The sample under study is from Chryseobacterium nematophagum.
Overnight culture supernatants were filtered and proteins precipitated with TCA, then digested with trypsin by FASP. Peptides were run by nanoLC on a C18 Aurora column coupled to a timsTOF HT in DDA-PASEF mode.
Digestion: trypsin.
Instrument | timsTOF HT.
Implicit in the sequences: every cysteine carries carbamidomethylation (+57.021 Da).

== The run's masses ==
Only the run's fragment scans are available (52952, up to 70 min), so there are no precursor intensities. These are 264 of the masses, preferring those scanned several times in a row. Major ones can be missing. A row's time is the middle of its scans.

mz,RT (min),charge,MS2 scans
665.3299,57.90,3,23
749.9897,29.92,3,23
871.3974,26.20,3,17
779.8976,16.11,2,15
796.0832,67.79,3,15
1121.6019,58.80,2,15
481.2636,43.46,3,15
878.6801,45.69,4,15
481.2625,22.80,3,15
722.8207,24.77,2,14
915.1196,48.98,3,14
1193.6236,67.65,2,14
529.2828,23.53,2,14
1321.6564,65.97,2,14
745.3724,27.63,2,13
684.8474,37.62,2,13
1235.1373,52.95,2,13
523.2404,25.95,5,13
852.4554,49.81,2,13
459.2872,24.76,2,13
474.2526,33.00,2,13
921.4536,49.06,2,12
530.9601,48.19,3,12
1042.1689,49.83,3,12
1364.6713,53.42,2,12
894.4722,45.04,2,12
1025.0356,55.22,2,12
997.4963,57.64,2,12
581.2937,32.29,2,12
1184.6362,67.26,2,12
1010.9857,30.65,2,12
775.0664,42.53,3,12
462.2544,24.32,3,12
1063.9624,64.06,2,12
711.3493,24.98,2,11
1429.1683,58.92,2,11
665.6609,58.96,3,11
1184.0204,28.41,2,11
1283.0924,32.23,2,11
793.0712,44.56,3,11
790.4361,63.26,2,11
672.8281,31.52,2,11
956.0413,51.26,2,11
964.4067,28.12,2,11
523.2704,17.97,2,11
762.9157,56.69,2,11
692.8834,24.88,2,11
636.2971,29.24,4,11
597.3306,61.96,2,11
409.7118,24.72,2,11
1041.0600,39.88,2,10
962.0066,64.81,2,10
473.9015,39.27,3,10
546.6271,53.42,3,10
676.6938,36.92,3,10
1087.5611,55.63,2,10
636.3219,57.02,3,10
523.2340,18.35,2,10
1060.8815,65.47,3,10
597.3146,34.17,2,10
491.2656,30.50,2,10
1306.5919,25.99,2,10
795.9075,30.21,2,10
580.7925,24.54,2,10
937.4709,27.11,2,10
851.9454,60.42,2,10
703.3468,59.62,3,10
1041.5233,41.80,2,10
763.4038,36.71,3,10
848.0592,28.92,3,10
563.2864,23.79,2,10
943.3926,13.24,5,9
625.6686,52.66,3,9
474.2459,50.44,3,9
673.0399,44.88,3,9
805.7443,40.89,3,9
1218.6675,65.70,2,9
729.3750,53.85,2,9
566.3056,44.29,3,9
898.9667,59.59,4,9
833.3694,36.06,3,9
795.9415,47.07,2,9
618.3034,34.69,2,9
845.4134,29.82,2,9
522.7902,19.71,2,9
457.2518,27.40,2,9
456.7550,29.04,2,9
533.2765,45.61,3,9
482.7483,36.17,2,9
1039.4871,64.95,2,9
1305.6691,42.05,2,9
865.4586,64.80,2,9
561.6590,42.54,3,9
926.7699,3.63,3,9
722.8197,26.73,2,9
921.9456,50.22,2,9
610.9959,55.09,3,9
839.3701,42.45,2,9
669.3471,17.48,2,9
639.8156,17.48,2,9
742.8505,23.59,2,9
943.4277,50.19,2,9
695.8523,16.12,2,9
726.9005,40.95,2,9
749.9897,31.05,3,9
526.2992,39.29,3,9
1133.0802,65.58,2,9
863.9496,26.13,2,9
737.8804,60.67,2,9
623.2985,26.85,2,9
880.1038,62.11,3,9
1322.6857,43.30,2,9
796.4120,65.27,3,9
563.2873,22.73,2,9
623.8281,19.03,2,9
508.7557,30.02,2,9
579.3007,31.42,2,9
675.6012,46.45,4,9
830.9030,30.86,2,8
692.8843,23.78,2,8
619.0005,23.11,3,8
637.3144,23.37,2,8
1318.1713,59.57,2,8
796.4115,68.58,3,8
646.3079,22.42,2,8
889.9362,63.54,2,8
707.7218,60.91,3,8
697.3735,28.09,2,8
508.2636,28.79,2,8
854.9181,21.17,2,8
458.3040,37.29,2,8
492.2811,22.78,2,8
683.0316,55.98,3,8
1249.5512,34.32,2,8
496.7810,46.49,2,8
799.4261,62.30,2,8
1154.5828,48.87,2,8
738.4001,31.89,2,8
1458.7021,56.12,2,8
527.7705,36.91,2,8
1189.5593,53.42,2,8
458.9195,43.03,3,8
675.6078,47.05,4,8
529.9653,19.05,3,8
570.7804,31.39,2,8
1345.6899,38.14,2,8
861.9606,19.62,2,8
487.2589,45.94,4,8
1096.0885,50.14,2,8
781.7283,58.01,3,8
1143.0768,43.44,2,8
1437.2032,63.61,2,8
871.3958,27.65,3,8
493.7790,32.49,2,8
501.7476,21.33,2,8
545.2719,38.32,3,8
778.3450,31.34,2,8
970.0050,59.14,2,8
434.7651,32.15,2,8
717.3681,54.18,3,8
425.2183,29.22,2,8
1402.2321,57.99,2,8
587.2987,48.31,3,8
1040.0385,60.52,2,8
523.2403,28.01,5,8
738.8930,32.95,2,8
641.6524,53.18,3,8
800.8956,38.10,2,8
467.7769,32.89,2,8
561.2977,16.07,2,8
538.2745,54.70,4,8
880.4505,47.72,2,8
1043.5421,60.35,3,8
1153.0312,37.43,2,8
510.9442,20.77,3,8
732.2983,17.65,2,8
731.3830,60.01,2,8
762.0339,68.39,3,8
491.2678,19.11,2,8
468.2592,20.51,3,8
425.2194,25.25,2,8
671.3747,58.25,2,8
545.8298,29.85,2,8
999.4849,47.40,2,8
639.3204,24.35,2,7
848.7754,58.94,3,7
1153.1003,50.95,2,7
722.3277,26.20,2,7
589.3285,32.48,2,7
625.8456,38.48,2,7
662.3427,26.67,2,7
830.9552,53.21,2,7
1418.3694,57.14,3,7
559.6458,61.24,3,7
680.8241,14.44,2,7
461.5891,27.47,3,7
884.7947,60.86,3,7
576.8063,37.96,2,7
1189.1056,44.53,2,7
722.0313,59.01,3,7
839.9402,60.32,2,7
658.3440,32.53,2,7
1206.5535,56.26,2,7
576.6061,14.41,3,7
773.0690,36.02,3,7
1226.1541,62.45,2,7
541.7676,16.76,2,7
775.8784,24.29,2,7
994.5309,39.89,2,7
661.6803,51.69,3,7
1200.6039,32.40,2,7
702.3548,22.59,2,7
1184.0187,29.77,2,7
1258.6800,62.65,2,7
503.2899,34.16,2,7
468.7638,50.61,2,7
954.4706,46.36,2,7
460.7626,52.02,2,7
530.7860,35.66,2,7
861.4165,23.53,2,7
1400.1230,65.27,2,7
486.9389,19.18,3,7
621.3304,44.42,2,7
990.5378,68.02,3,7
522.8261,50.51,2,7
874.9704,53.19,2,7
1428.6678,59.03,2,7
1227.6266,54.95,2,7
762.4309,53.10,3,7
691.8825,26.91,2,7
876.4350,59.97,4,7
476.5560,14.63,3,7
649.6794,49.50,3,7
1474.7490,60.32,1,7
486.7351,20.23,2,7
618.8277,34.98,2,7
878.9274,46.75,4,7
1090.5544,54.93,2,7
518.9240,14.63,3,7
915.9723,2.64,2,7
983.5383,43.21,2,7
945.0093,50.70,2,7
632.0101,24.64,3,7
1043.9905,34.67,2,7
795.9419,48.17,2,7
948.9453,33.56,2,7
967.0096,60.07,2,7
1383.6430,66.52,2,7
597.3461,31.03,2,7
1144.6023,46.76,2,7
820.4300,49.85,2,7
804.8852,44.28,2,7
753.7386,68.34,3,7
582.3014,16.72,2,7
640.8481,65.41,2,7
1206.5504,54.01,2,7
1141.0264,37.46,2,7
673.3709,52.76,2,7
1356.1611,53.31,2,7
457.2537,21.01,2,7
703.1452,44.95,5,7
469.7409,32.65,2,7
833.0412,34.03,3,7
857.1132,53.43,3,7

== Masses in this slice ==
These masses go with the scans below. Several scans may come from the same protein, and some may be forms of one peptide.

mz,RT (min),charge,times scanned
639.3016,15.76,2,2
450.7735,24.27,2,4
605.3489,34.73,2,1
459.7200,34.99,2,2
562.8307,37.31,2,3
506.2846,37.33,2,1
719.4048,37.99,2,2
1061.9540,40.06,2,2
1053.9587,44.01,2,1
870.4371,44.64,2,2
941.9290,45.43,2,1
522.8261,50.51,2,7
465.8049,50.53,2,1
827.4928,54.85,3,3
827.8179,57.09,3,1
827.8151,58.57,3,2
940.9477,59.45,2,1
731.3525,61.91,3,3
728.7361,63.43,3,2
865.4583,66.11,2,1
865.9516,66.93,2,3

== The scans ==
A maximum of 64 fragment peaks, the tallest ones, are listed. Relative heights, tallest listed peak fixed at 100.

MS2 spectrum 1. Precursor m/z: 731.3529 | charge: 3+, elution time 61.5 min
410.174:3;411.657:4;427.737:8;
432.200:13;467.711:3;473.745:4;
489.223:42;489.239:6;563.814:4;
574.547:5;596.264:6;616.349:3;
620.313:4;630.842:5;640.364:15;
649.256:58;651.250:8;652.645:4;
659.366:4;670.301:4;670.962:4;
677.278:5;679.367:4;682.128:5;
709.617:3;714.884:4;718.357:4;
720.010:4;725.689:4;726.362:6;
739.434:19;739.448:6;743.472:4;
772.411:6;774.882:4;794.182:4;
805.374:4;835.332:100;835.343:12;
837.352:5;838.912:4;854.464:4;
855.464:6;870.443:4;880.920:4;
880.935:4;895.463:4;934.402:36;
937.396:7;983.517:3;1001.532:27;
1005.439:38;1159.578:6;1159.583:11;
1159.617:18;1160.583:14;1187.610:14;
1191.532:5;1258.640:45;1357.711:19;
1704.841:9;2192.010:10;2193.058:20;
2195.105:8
Assignment: SDKPVLVDFWAVWCGPCR (high, 99%)
Protein: Thioredoxin (trxA, A0A3M7L998)
Peaks accounted for:
432.200  y3
489.223  y4
649.256  y5
835.332  y6
934.402  y7
467.711  y7++
1005.439  y8
1191.532  y9
596.264  y9++
640.364  b6
739.434  b7
854.464  b8
427.737  b8++
1001.532  b9
1187.610  b10
1258.640  b11
1357.711  b12
679.367  b12++
772.411  b13++
880.920  b15++
983.517  b9-H2O
1159.617  a10
725.689  parent-NH3+++

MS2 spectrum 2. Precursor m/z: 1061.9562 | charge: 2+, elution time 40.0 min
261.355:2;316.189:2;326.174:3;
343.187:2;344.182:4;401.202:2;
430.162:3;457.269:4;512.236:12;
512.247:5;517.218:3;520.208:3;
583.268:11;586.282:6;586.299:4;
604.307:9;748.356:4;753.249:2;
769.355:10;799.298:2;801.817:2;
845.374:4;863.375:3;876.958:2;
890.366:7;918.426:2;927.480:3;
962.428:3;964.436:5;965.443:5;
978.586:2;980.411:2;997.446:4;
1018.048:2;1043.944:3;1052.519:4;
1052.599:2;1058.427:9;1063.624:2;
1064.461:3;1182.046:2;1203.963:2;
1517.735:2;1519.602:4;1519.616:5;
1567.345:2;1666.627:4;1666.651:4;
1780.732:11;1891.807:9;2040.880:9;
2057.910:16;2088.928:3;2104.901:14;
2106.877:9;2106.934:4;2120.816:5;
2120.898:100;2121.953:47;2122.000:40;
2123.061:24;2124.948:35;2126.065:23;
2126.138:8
Assignment: ETILM[Oxidation]GSDTTCEWASDYK (high, 99%)
Protein: VOC family protein (D1632_08865, A0A3M7LAD9)
Peaks accounted for:
512.236  y4
583.268  y5
769.355  y6
1058.427  y8
1519.602  y13
1666.627  y14
890.366  y15++
997.446  y17++
344.182  b3
457.269  b4
604.307  b5
748.356  b7
863.375  b8
964.436  b9
326.174  b3-H2O
586.282  b5-H2O
845.374  b8-H2O
316.189  a3
965.443  b9 iso1

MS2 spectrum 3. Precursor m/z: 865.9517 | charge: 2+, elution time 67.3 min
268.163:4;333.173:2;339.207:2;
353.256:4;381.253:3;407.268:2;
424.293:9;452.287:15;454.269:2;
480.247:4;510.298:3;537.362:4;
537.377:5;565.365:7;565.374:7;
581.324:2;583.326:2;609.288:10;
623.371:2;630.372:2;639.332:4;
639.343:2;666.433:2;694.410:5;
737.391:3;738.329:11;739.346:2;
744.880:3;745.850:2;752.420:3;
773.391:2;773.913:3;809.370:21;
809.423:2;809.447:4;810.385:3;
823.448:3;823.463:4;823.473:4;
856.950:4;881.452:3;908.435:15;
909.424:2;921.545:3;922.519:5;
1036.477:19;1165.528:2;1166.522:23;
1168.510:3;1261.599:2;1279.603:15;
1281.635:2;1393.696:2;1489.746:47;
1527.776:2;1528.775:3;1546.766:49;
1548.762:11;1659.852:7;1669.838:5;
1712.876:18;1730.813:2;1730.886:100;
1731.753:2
Assignment: ALGPIIEQ[Deamidated]VAEEFEGK (high, 99%)
Protein: Thioredoxin (trxA, A0A3M7L998)
Peaks accounted for:
333.173  y3
480.247  y4
609.288  y5
738.329  y6
809.370  y7
908.435  y8
1166.522  y10
1279.603  y11
1489.746  y13
1546.766  y14
1659.852  y15
339.207  b4
452.287  b5
565.374  b6
694.410  b7
823.463  b8
922.519  b9
1527.776  b14
1261.599  y11-H2O
1528.775  y14-H2O
424.293  a5
537.377  a6
856.950  parent-H2O++
1730.886  parent
268.163  internal LGP
381.253  internal LGPI

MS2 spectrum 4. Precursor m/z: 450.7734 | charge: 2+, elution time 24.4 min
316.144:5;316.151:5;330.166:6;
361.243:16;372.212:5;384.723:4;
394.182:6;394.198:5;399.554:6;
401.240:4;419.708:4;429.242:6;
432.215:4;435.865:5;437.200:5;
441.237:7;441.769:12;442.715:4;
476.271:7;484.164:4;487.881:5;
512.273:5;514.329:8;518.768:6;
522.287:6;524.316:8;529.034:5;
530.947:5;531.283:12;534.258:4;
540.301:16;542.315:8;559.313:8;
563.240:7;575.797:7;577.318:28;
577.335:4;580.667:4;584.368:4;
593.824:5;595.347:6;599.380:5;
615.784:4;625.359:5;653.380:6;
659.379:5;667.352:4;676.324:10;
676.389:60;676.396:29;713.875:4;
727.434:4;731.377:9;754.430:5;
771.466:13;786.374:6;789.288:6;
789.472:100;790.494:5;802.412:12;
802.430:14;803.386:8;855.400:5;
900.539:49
Assignment: unidentified

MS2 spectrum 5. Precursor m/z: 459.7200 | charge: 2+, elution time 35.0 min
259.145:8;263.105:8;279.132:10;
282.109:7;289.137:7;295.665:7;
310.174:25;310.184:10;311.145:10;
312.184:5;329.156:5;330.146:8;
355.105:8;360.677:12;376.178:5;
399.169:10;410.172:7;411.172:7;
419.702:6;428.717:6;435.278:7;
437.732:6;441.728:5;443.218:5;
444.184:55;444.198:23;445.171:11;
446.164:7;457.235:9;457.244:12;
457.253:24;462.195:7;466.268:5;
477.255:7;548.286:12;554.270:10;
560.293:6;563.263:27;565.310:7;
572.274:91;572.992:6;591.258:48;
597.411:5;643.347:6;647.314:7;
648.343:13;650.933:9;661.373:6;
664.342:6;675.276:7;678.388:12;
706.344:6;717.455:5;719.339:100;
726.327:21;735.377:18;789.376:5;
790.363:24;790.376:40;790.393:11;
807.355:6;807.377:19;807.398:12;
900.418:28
Assignment: QAFDFYK (high, 99%)
Protein: VOC family protein (D1632_08865, A0A3M7LAD9)
Peaks accounted for:
310.174  y2
457.244  y3
572.274  y4
719.339  y5
790.376  y6
462.195  b4
554.270  y4-H2O
329.156  b3-H2O
330.146  b3-NH3
444.184  b4-H2O
445.171  b4-NH3
591.258  b5-H2O
410.172  internal FDF

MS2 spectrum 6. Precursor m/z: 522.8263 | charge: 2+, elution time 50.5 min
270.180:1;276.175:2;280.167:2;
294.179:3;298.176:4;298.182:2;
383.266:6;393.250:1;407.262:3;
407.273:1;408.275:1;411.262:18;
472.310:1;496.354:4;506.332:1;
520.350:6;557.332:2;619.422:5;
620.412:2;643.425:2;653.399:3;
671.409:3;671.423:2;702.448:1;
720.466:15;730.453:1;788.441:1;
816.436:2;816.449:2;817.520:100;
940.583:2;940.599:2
Assignment: NIPTVLIFK (high, 99%)
Protein: Thioredoxin (trxA, A0A3M7L998)
Peaks accounted for:
294.179  y2
407.262  y3
520.350  y4
619.422  y5
720.466  y6
817.520  y7
702.448  y6-H2O
280.167  internal PTV-H2O
298.176  internal PTV
411.262  internal IPTV

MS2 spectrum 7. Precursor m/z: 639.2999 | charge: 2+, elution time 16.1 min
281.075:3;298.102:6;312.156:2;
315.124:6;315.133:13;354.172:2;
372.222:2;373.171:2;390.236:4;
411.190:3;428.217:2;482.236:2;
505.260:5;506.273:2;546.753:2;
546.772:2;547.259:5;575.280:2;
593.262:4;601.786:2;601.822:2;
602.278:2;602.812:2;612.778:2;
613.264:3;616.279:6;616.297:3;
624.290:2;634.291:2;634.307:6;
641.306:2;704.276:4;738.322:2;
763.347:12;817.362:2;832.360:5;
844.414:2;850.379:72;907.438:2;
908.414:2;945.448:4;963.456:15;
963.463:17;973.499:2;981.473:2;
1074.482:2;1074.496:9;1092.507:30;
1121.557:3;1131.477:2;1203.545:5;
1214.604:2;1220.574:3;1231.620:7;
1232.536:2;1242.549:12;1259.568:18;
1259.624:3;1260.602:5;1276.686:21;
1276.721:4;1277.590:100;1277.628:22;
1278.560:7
Assignment: GQEISEEDKDK (high, 99%)
Protein: VOC family protein (D1632_08865, A0A3M7LAD9)
Peaks accounted for:
390.236  y3
505.260  y4
634.307  y5
763.347  y6
850.379  y7
963.463  y8
482.236  y8++
1092.507  y9
546.753  y9++
1220.574  y10
315.133  b3
428.217  b4
1131.477  b10
372.222  y3-H2O
616.297  y5-H2O
373.171  y6-H2O++
832.360  y7-H2O
945.448  y8-H2O
1074.496  y9-H2O
1203.545  y10-NH3
601.786  y10-H2O++
602.278  y10-NH3++
298.102  b3-NH3
411.190  b4-NH3
1277.590  parent

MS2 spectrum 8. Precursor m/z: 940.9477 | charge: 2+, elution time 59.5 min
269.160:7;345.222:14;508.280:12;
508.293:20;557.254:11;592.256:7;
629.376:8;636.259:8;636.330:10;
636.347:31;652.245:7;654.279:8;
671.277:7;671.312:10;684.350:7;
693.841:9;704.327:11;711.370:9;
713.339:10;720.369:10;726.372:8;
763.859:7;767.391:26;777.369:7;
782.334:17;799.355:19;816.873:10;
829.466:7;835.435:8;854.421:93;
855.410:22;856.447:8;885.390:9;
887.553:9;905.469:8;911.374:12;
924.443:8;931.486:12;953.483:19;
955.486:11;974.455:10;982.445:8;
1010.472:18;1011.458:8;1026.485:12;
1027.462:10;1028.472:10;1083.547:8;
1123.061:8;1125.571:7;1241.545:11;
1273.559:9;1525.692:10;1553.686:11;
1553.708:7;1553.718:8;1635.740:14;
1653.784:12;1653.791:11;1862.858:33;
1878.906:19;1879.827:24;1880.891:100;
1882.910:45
Assignment: IDVDNNQEVSMQYGIR (high, 99%)
Protein: Thioredoxin (trxA, A0A3M7L998)
Peaks accounted for:
345.222  y3
508.293  y4
636.347  y5
767.391  y6
854.421  y7
953.483  y8
1553.708  y13
777.369  y13++
557.254  b5
671.312  b6
799.355  b7
1027.462  b9
1635.740  y14-NH3
654.279  b6-NH3
782.334  b7-NH3
911.374  b8-NH3
1880.891  parent
1028.472  b9 iso1

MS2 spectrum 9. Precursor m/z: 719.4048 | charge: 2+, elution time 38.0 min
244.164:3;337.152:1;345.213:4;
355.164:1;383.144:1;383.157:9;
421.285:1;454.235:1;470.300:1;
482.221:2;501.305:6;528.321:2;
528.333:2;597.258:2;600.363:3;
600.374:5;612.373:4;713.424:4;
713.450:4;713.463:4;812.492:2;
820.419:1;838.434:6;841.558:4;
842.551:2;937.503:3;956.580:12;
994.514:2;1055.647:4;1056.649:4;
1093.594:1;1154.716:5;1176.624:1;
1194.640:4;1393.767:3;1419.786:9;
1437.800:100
Assignment: N[Ammonia-loss]GEVVDKLVGVTPK (medium, 70%) or anything else (very low, 30%)
Protein: Thioredoxin (trxA, A0A3M7L998), if the peptide is right
Peaks accounted for:
244.164  y2
345.213  y3
501.305  y5
600.374  y6
713.450  y7
841.558  y8
421.285  y8++
956.580  y9
1055.647  y10
528.321  y10++
1154.716  y11
383.157  b4
482.221  b5
597.258  b6
838.434  b8
937.503  b9
994.514  b10
1093.594  b11
1194.640  b12
820.419  b8-H2O
1176.624  b12-H2O
355.164  a4
1437.800  parent
1056.649  y10 iso1

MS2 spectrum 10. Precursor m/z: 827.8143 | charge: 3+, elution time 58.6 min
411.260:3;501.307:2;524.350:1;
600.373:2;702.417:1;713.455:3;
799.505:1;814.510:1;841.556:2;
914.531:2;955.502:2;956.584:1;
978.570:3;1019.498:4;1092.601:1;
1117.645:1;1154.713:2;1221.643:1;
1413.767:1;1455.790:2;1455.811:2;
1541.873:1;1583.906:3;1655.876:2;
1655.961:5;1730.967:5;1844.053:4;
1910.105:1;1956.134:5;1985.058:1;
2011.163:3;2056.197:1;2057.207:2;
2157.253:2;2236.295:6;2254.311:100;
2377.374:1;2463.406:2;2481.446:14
Relative to scan 6, this peptide measures about 1436.78 Da heavier. Shifted by that mass: scan 6's y2 to 1730.967 (y16 here), y3 to 1844.053 (y17 here), y5 to 2056.197 (y19 here), y6 to 2157.253 (y20 here), y7 to 2254.311 (y21 here).
Assignment: NIPTVLIFKN[Deamidated]GEVVDKLVGVTPK (fairly high, 95%)
Protein: Thioredoxin (trxA, A0A3M7L998)
Peaks accounted for:
501.307  y5
600.373  y6
713.455  y7
841.556  y8
956.584  y9
1154.713  y11
1455.811  y14
1583.906  y15
1730.967  y16
1844.053  y17
2056.197  y19
2157.253  y20
2254.311  y21
2236.295  y21-H2O
2481.446  parent
411.260  internal IPTV
2057.207  y19 iso1

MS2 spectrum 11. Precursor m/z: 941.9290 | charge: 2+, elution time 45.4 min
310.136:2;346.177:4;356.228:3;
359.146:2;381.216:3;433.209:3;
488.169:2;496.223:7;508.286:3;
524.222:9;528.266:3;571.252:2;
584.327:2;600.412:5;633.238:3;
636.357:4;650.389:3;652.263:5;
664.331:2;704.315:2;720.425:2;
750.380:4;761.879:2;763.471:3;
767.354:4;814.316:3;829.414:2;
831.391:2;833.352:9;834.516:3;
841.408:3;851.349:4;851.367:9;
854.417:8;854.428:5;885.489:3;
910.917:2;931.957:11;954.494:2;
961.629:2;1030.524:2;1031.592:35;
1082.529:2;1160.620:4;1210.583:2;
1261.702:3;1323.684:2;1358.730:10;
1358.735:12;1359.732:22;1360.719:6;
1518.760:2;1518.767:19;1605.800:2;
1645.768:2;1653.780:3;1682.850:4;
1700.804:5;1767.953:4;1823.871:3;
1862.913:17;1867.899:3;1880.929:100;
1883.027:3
Assignment: IDVDN[Deamidated]N[Deamidated]QEVSMQYGIR (low, 50%) or IDVDN[Deamidated]NQEVSMQYGIR selected as M+1 (very low, 5%) or anything else (low, 45%)
A deamidated peptide is hard to tell from a heavier isotope of the unmodified one.
Protein: Thioredoxin (trxA, A0A3M7L998), if the peptide is right
Peaks accounted for (first sequence):
508.286  y4
854.417  y7
1082.529  y9
1210.583  y10

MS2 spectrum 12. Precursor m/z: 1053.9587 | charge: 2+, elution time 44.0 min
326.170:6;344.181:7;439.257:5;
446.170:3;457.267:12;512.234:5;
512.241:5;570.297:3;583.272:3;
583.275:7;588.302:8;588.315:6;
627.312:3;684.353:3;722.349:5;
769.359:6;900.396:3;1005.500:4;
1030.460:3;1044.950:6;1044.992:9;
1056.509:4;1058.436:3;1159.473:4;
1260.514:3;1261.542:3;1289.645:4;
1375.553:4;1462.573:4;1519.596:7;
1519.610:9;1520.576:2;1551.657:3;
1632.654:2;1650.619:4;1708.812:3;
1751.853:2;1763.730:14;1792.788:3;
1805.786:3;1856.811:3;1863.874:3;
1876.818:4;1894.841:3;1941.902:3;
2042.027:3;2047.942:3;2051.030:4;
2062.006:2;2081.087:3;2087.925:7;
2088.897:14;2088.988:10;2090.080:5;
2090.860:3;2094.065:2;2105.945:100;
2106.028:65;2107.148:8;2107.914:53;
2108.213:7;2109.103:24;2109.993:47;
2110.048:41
Compared with scan 2, the neutral mass is about 16.00 Da lighter. Recurring here: scan 2's b3, b4, y4, y5, y6, y8 and y13. Moved by the same mass: scan 2's b5 to 588.302, y14 to 1650.619.
Assignment: ETILMGSDTTCEWASDYK (high, 99%)
Protein: VOC family protein (D1632_08865, A0A3M7LAD9)
Peaks accounted for:
512.234  y4
583.272  y5
769.359  y6
1058.436  y8
1159.473  y9
1260.514  y10
1375.553  y11
1462.573  y12
1519.596  y13
1650.619  y14
1763.730  y15
1876.818  y16
344.181  b3
457.267  b4
588.302  b5
1632.654  y14-H2O
326.170  b3-H2O
439.257  b4-H2O
570.297  b5-H2O
627.312  b6-H2O
1044.950  parent-H2O++

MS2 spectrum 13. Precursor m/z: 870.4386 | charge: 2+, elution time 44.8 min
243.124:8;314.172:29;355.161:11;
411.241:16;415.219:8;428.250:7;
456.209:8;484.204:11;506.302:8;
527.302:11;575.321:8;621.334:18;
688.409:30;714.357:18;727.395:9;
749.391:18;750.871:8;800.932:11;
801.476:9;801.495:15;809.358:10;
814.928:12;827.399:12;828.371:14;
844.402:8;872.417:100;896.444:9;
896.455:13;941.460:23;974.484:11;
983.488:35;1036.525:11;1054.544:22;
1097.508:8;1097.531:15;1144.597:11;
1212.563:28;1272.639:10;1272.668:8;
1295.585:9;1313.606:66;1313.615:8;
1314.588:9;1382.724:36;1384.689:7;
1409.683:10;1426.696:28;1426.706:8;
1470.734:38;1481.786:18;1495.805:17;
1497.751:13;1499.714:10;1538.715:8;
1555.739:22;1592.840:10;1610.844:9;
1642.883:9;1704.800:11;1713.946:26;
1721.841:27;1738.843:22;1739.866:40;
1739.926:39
Assignment: ALEITDNSFQDM[Oxidation]VLK (high, 99%)
Protein: Thioredoxin (trxA, A0A3M7L998)
Peaks accounted for:
506.302  y4
621.334  y5
749.391  y6
896.455  y7
983.488  y8
1097.531  y9
1212.563  y10
1313.606  y11
1426.696  y12
1555.739  y13
314.172  b3
844.402  b8
1295.585  y11-H2O
1409.683  y12-NH3
1538.715  y13-NH3
1739.866  parent

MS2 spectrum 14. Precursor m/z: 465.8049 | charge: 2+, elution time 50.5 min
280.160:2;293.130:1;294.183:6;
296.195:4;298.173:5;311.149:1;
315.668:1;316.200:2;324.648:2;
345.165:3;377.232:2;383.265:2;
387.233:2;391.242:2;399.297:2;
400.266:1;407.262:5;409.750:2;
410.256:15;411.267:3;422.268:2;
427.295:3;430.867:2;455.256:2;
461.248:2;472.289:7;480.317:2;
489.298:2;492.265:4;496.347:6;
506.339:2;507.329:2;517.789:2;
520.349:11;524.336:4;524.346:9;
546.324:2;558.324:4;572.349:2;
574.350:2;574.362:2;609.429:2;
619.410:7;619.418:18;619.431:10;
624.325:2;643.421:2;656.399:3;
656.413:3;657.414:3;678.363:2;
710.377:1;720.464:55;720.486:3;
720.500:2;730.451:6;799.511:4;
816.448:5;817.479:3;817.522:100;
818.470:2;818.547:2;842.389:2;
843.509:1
Relative to scan 6, the neutral mass is about 114.04 Da lighter. The peaks in common include scan 6's y2, y3, y4, y5, y6 and y7.
Assignment: IPTVLIFK (high, 99%)
Protein: Thioredoxin (trxA, A0A3M7L998)
Peaks accounted for:
294.183  y2
407.262  y3
520.349  y4
619.418  y5
720.464  y6
817.522  y7
411.267  b4
524.346  b5
799.511  y7-H2O
506.339  b5-H2O
383.265  a4
496.347  a5
427.295  internal TVLI

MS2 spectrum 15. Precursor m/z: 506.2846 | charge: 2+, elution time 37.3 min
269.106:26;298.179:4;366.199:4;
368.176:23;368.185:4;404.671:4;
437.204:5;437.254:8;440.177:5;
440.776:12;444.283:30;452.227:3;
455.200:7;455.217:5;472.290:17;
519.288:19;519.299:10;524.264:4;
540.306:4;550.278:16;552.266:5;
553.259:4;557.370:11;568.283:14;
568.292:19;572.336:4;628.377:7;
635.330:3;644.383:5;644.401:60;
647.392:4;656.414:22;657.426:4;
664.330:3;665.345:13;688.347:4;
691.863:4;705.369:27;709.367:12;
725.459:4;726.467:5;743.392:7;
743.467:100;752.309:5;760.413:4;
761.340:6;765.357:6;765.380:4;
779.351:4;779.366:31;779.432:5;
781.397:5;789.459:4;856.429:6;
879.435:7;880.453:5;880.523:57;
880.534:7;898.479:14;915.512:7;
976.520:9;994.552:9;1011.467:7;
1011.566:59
Assignment: MHVSLPISK (high, 99%)
Protein: VOC family protein (D1632_08865, A0A3M7LAD9)
Peaks accounted for:
444.283  y4
557.370  y5
644.401  y6
743.467  y7
880.523  y8
269.106  b2
368.176  b3
455.200  b4
568.292  b5
665.345  b6
725.459  y7-H2O
437.204  b4-H2O
550.278  b5-H2O
760.413  b7-H2O
1011.566  parent
437.254  internal HVSL

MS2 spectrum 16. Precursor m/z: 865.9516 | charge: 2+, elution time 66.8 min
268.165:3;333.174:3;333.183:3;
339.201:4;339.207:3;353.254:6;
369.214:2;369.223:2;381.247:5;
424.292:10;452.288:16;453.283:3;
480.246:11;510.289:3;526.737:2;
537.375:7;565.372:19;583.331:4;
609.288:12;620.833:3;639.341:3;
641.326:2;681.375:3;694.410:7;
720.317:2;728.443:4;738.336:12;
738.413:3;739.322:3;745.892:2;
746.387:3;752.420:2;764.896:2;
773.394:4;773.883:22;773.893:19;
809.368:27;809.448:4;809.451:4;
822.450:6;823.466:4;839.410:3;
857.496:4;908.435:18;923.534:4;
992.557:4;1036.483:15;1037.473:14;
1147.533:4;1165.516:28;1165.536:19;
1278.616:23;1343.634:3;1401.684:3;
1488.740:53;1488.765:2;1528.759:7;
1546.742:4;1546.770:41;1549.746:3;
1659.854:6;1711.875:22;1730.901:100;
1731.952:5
Assignment: ALGPIIEQVAEEFEGK selected as M+1 (fairly high, 90%)
Protein: Thioredoxin (trxA, A0A3M7L998)
Peaks accounted for:
333.174  y3
480.246  y4
609.288  y5
738.336  y6
809.368  y7
908.435  y8
1036.483  y9
1165.536  y10
1278.616  y11
1488.765  y13
773.394  y14++
339.201  b4
452.288  b5
565.372  b6
694.410  b7
720.317  y6-H2O
1147.533  y10-H2O
1528.759  y14-NH3
424.292  a5
537.375  a6
268.165  internal LGP
381.247  internal LGPI
773.893  y14++ iso1

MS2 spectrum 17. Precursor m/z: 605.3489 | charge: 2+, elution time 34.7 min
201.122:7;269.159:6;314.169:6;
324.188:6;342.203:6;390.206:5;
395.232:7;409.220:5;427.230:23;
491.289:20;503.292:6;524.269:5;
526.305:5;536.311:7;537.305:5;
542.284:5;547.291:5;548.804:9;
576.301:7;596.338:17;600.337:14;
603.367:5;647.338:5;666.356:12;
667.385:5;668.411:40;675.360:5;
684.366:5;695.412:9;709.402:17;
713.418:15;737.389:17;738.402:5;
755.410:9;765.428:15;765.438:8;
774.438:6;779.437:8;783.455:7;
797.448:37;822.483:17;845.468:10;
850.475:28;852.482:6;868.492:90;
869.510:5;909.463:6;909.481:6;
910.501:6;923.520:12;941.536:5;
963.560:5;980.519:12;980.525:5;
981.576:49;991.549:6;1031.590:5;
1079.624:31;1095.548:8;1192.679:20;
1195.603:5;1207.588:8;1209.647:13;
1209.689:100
Assignment: EVIAEKLSAHI (high, 99%)
Protein: Thioredoxin (trxA, A0A3M7L998)
Peaks accounted for:
269.159  y2
427.230  y4
668.411  y6
797.448  y7
868.492  y8
981.576  y9
491.289  y9++
342.203  b3
542.284  b5
783.455  b7
941.536  b9
409.220  y4-H2O
779.437  y7-H2O
850.475  y8-H2O
963.560  y9-H2O
324.188  b3-H2O
395.232  b4-H2O
524.269  b5-H2O
765.438  b7-H2O
852.482  b8-H2O
923.520  b9-H2O
201.122  a2
596.338  parent-H2O++
1209.689  parent
314.169  internal IAE
Further peaks fit a co-eluting peptide: LDAGSYVLNTR, charge 2, m/z 604.82; its peaks: y4 503.292, y6 765.428, y8 909.481, y9 980.519, y10 1095.548

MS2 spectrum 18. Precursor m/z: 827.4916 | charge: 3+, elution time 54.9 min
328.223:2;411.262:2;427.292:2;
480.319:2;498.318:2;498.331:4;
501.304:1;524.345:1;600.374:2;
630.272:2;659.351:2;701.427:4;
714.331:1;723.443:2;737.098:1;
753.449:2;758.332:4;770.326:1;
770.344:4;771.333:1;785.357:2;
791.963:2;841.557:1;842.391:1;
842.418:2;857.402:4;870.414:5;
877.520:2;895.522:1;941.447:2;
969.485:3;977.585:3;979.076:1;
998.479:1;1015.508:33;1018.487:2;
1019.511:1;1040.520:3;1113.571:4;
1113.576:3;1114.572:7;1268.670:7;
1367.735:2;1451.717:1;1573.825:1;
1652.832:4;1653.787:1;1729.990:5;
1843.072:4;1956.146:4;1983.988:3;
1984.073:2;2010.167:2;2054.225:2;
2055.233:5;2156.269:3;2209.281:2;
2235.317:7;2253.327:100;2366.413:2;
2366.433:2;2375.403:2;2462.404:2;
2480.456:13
Against scan 10, the neutral mass is about 0.97 Da lighter. Shared peaks include that scan's y5, y6 and y8. Shifted by that mass: that scan's y16 to 1729.990, y17 to 1843.072, y19 to 2055.233, y20 to 2156.269, y21 to 2253.327.
Assignment: NIPTVLIFKNGEVVDKLVGVTPK (high, 99%)
Protein: Thioredoxin (trxA, A0A3M7L998)
Peaks accounted for:
501.304  y5
600.374  y6
841.557  y8
791.963  y15++
1729.990  y16
1843.072  y17
1956.146  y18
2055.233  y19
2156.269  y20
2253.327  y21
2366.413  y22
2235.317  y21-H2O
2480.456  parent
411.262  internal IPTV
427.292  internal TVLI
524.345  internal PTVLI

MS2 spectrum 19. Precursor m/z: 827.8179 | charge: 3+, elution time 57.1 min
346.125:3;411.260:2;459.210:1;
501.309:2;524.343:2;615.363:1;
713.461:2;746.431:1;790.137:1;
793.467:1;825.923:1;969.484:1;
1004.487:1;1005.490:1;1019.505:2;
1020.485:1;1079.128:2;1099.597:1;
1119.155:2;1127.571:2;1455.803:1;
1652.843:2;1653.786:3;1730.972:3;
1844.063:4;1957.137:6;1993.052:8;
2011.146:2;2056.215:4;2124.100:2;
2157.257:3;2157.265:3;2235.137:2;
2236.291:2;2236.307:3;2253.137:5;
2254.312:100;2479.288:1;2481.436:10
Same precursor as scan 10. Recurring here: scan 10's y5, y7, y14, y16, y17, y19, y20 and y21.
Assignment: NIPTVLIFKN[Deamidated]GEVVDKLVGVTPK (medium, 75%) or anything else (very low, 25%)
Protein: Thioredoxin (trxA, A0A3M7L998), if the peptide is right
Peaks accounted for:
501.309  y5
713.461  y7
1455.803  y14
1730.972  y16
1844.063  y17
1957.137  y18
2056.215  y19
2157.257  y20
1079.128  y20++
2254.312  y21
2236.291  y21-H2O
1119.155  y21-NH3++
2481.436  parent
411.260  internal IPTV
524.343  internal PTVLI

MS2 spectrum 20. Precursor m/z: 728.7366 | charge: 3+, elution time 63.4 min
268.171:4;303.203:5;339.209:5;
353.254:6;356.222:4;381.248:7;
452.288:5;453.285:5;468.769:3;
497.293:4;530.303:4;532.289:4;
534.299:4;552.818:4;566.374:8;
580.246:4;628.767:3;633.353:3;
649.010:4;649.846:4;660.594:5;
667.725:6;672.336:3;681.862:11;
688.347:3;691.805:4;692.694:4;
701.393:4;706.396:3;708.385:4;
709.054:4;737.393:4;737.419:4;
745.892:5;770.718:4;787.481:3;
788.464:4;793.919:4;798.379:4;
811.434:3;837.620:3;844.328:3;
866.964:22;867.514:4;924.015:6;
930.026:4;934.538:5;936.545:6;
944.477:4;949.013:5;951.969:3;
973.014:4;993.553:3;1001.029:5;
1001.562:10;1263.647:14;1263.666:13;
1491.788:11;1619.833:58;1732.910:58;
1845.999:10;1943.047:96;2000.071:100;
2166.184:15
Against scan 3, this peptide measures about 453.30 Da heavier. Recurring here: that scan's b4 and b5. Moved by the same mass: scan 3's y10 to 1619.833 (y15 here), y11 to 1732.910 (y16 here), y13 to 1943.047 (y18 here), y14 to 2000.071 (y19 here).
Assignment: ALGPIIEQVAEEFEGKAVVGK (high, 99%)
Protein: Thioredoxin (trxA, A0A3M7L998)
Peaks accounted for:
303.203  y3
787.481  y8
934.538  y9
532.289  y10++
1263.666  y12
681.862  y13++
745.892  y14++
1619.833  y15
1732.910  y16
866.964  y16++
1845.999  y17
1943.047  y18
2000.071  y19
339.209  b4
452.288  b5
737.393  y14-NH3++
381.248  internal LGPI

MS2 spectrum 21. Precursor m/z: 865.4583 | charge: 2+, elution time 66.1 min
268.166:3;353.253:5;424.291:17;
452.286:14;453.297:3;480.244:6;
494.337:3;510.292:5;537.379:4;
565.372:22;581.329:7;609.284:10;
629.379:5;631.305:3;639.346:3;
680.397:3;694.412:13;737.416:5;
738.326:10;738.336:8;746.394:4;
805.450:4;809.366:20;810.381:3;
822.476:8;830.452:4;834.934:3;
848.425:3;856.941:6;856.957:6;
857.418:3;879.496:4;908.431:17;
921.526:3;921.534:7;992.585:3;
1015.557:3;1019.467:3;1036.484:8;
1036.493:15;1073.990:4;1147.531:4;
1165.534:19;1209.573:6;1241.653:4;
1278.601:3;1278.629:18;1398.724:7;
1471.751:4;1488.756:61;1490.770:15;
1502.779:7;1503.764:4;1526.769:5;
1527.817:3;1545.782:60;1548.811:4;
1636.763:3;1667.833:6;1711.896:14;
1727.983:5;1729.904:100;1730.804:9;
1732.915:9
Compared with scan 3, this peptide measures about 0.99 Da lighter. Shared peaks include scan 3's b5, b6, b7, y4, y5, y6, y7 and y8. Shifted by that mass: that scan's b8 to 822.476, b9 to 921.534, b14 to 1526.769, y10 to 1165.534, y11 to 1278.629.
Assignment: ALGPIIEQVAEEFEGK (high, 99%)
Protein: Thioredoxin (trxA, A0A3M7L998)
Peaks accounted for:
480.244  y4
609.284  y5
738.326  y6
809.366  y7
908.431  y8
1036.493  y9
1165.534  y10
1278.629  y11
1488.756  y13
1545.782  y14
452.286  b5
565.372  b6
694.412  b7
822.476  b8
921.534  b9
992.585  b10
1526.769  b14
1019.467  y9-NH3
1147.531  y10-H2O
631.305  y11-NH3++
1471.751  y13-NH3
805.450  b8-NH3
424.291  a5
856.941  parent-NH3++
1729.904  parent
268.166  internal LGP
581.329  internal PIIEQ
680.397  internal PIIEQV

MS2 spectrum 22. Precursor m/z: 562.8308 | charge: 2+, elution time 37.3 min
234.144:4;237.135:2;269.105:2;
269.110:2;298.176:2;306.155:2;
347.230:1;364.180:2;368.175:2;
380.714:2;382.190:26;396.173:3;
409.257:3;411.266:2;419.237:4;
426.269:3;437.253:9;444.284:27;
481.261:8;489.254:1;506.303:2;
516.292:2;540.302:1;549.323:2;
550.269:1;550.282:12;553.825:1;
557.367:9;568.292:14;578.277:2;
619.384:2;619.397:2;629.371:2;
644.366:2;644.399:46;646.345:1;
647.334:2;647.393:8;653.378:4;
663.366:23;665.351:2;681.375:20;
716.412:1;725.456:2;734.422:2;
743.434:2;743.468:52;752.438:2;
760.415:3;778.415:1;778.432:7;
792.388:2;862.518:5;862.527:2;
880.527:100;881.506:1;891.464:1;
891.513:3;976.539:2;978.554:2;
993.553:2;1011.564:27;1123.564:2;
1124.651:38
Relative to scan 15, this peptide measures about 113.09 Da heavier. Shared peaks include that scan's y4, y5, y6, y7 and y8. Moved by the same mass: that scan's b2 to 382.190 (b3 here), b3 to 481.261 (b4 here), b4 to 568.292 (b5 here), b5 to 681.375 (b6 here), b6 to 778.432 (b7 here).
Assignment: IMHVSLPISK (high, 99%)
Protein: VOC family protein (D1632_08865, A0A3M7LAD9)
Peaks accounted for:
234.144  y2
347.230  y3
444.284  y4
557.367  y5
644.399  y6
743.468  y7
880.527  y8
1011.564  y9
382.190  b3
481.261  b4
568.292  b5
681.375  b6
778.432  b7
891.513  b8
978.554  b9
426.269  y4-H2O
725.456  y7-H2O
862.518  y8-H2O
993.553  y9-H2O
364.180  b3-H2O
550.282  b5-H2O
663.366  b6-H2O
760.415  b7-H2O
380.714  b7-H2O++
437.253  b8-H2O++
653.378  a6
553.825  parent-H2O++
1124.651  parent
237.135  internal HV
269.105  internal MH
298.176  internal SLP
368.175  internal MHV

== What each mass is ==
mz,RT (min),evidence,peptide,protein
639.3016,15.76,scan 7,GQEISEEDKDK,VOC family protein (A0A3M7LAD9)
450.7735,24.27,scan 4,unlabelled,-
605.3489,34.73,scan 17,EVIAEKLSAHI,trxA
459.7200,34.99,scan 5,QAFDFYK,VOC family protein (A0A3M7LAD9)
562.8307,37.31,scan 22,IMHVSLPISK,VOC family protein (A0A3M7LAD9)
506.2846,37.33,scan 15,MHVSLPISK,VOC family protein (A0A3M7LAD9)
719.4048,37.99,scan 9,N[Ammonia-loss]GEVVDKLVGVTPK (uncertain),"trxA, if the peptide is right"
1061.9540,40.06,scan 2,ETILM[Oxidation]GSDTTCEWASDYK,VOC family protein (A0A3M7LAD9)
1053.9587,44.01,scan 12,ETILMGSDTTCEWASDYK,VOC family protein (A0A3M7LAD9)
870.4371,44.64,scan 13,ALEITDNSFQDM[Oxidation]VLK,trxA
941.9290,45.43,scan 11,IDVDN[Deamidated]N[Deamidated]QEVSMQYGIR (uncertain),"trxA, if the peptide is right"
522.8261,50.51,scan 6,NIPTVLIFK,trxA
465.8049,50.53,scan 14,IPTVLIFK,trxA
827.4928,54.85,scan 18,NIPTVLIFKNGEVVDKLVGVTPK,trxA
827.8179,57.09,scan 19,NIPTVLIFKN[Deamidated]GEVVDKLVGVTPK (uncertain),"trxA, if the peptide is right"
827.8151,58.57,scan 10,NIPTVLIFKN[Deamidated]GEVVDKLVGVTPK,trxA
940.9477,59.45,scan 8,IDVDNNQEVSMQYGIR,trxA
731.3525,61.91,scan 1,SDKPVLVDFWAVWCGPCR,trxA
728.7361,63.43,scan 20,ALGPIIEQVAEEFEGKAVVGK,trxA
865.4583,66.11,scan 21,ALGPIIEQVAEEFEGK,trxA
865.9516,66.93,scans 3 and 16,ALGPIIEQ[Deamidated]VAEEFEGK,trxA

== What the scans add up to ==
- Scans 1, 3, 6, 8, 10, 13, 14, 16, 17, 18, 20 and 21: 9 peptides of Thioredoxin (trxA, A0A3M7L998). These scans cover residues 2-105 of its 105 residues. Scans 9, 11 and 19 may belong here too.
- Scans 2, 5, 7, 12, 15 and 22: 5 peptides of VOC family protein (D1632_08865, A0A3M7LAD9). These scans cover residues 16-22 and 43-81 of its 149 residues.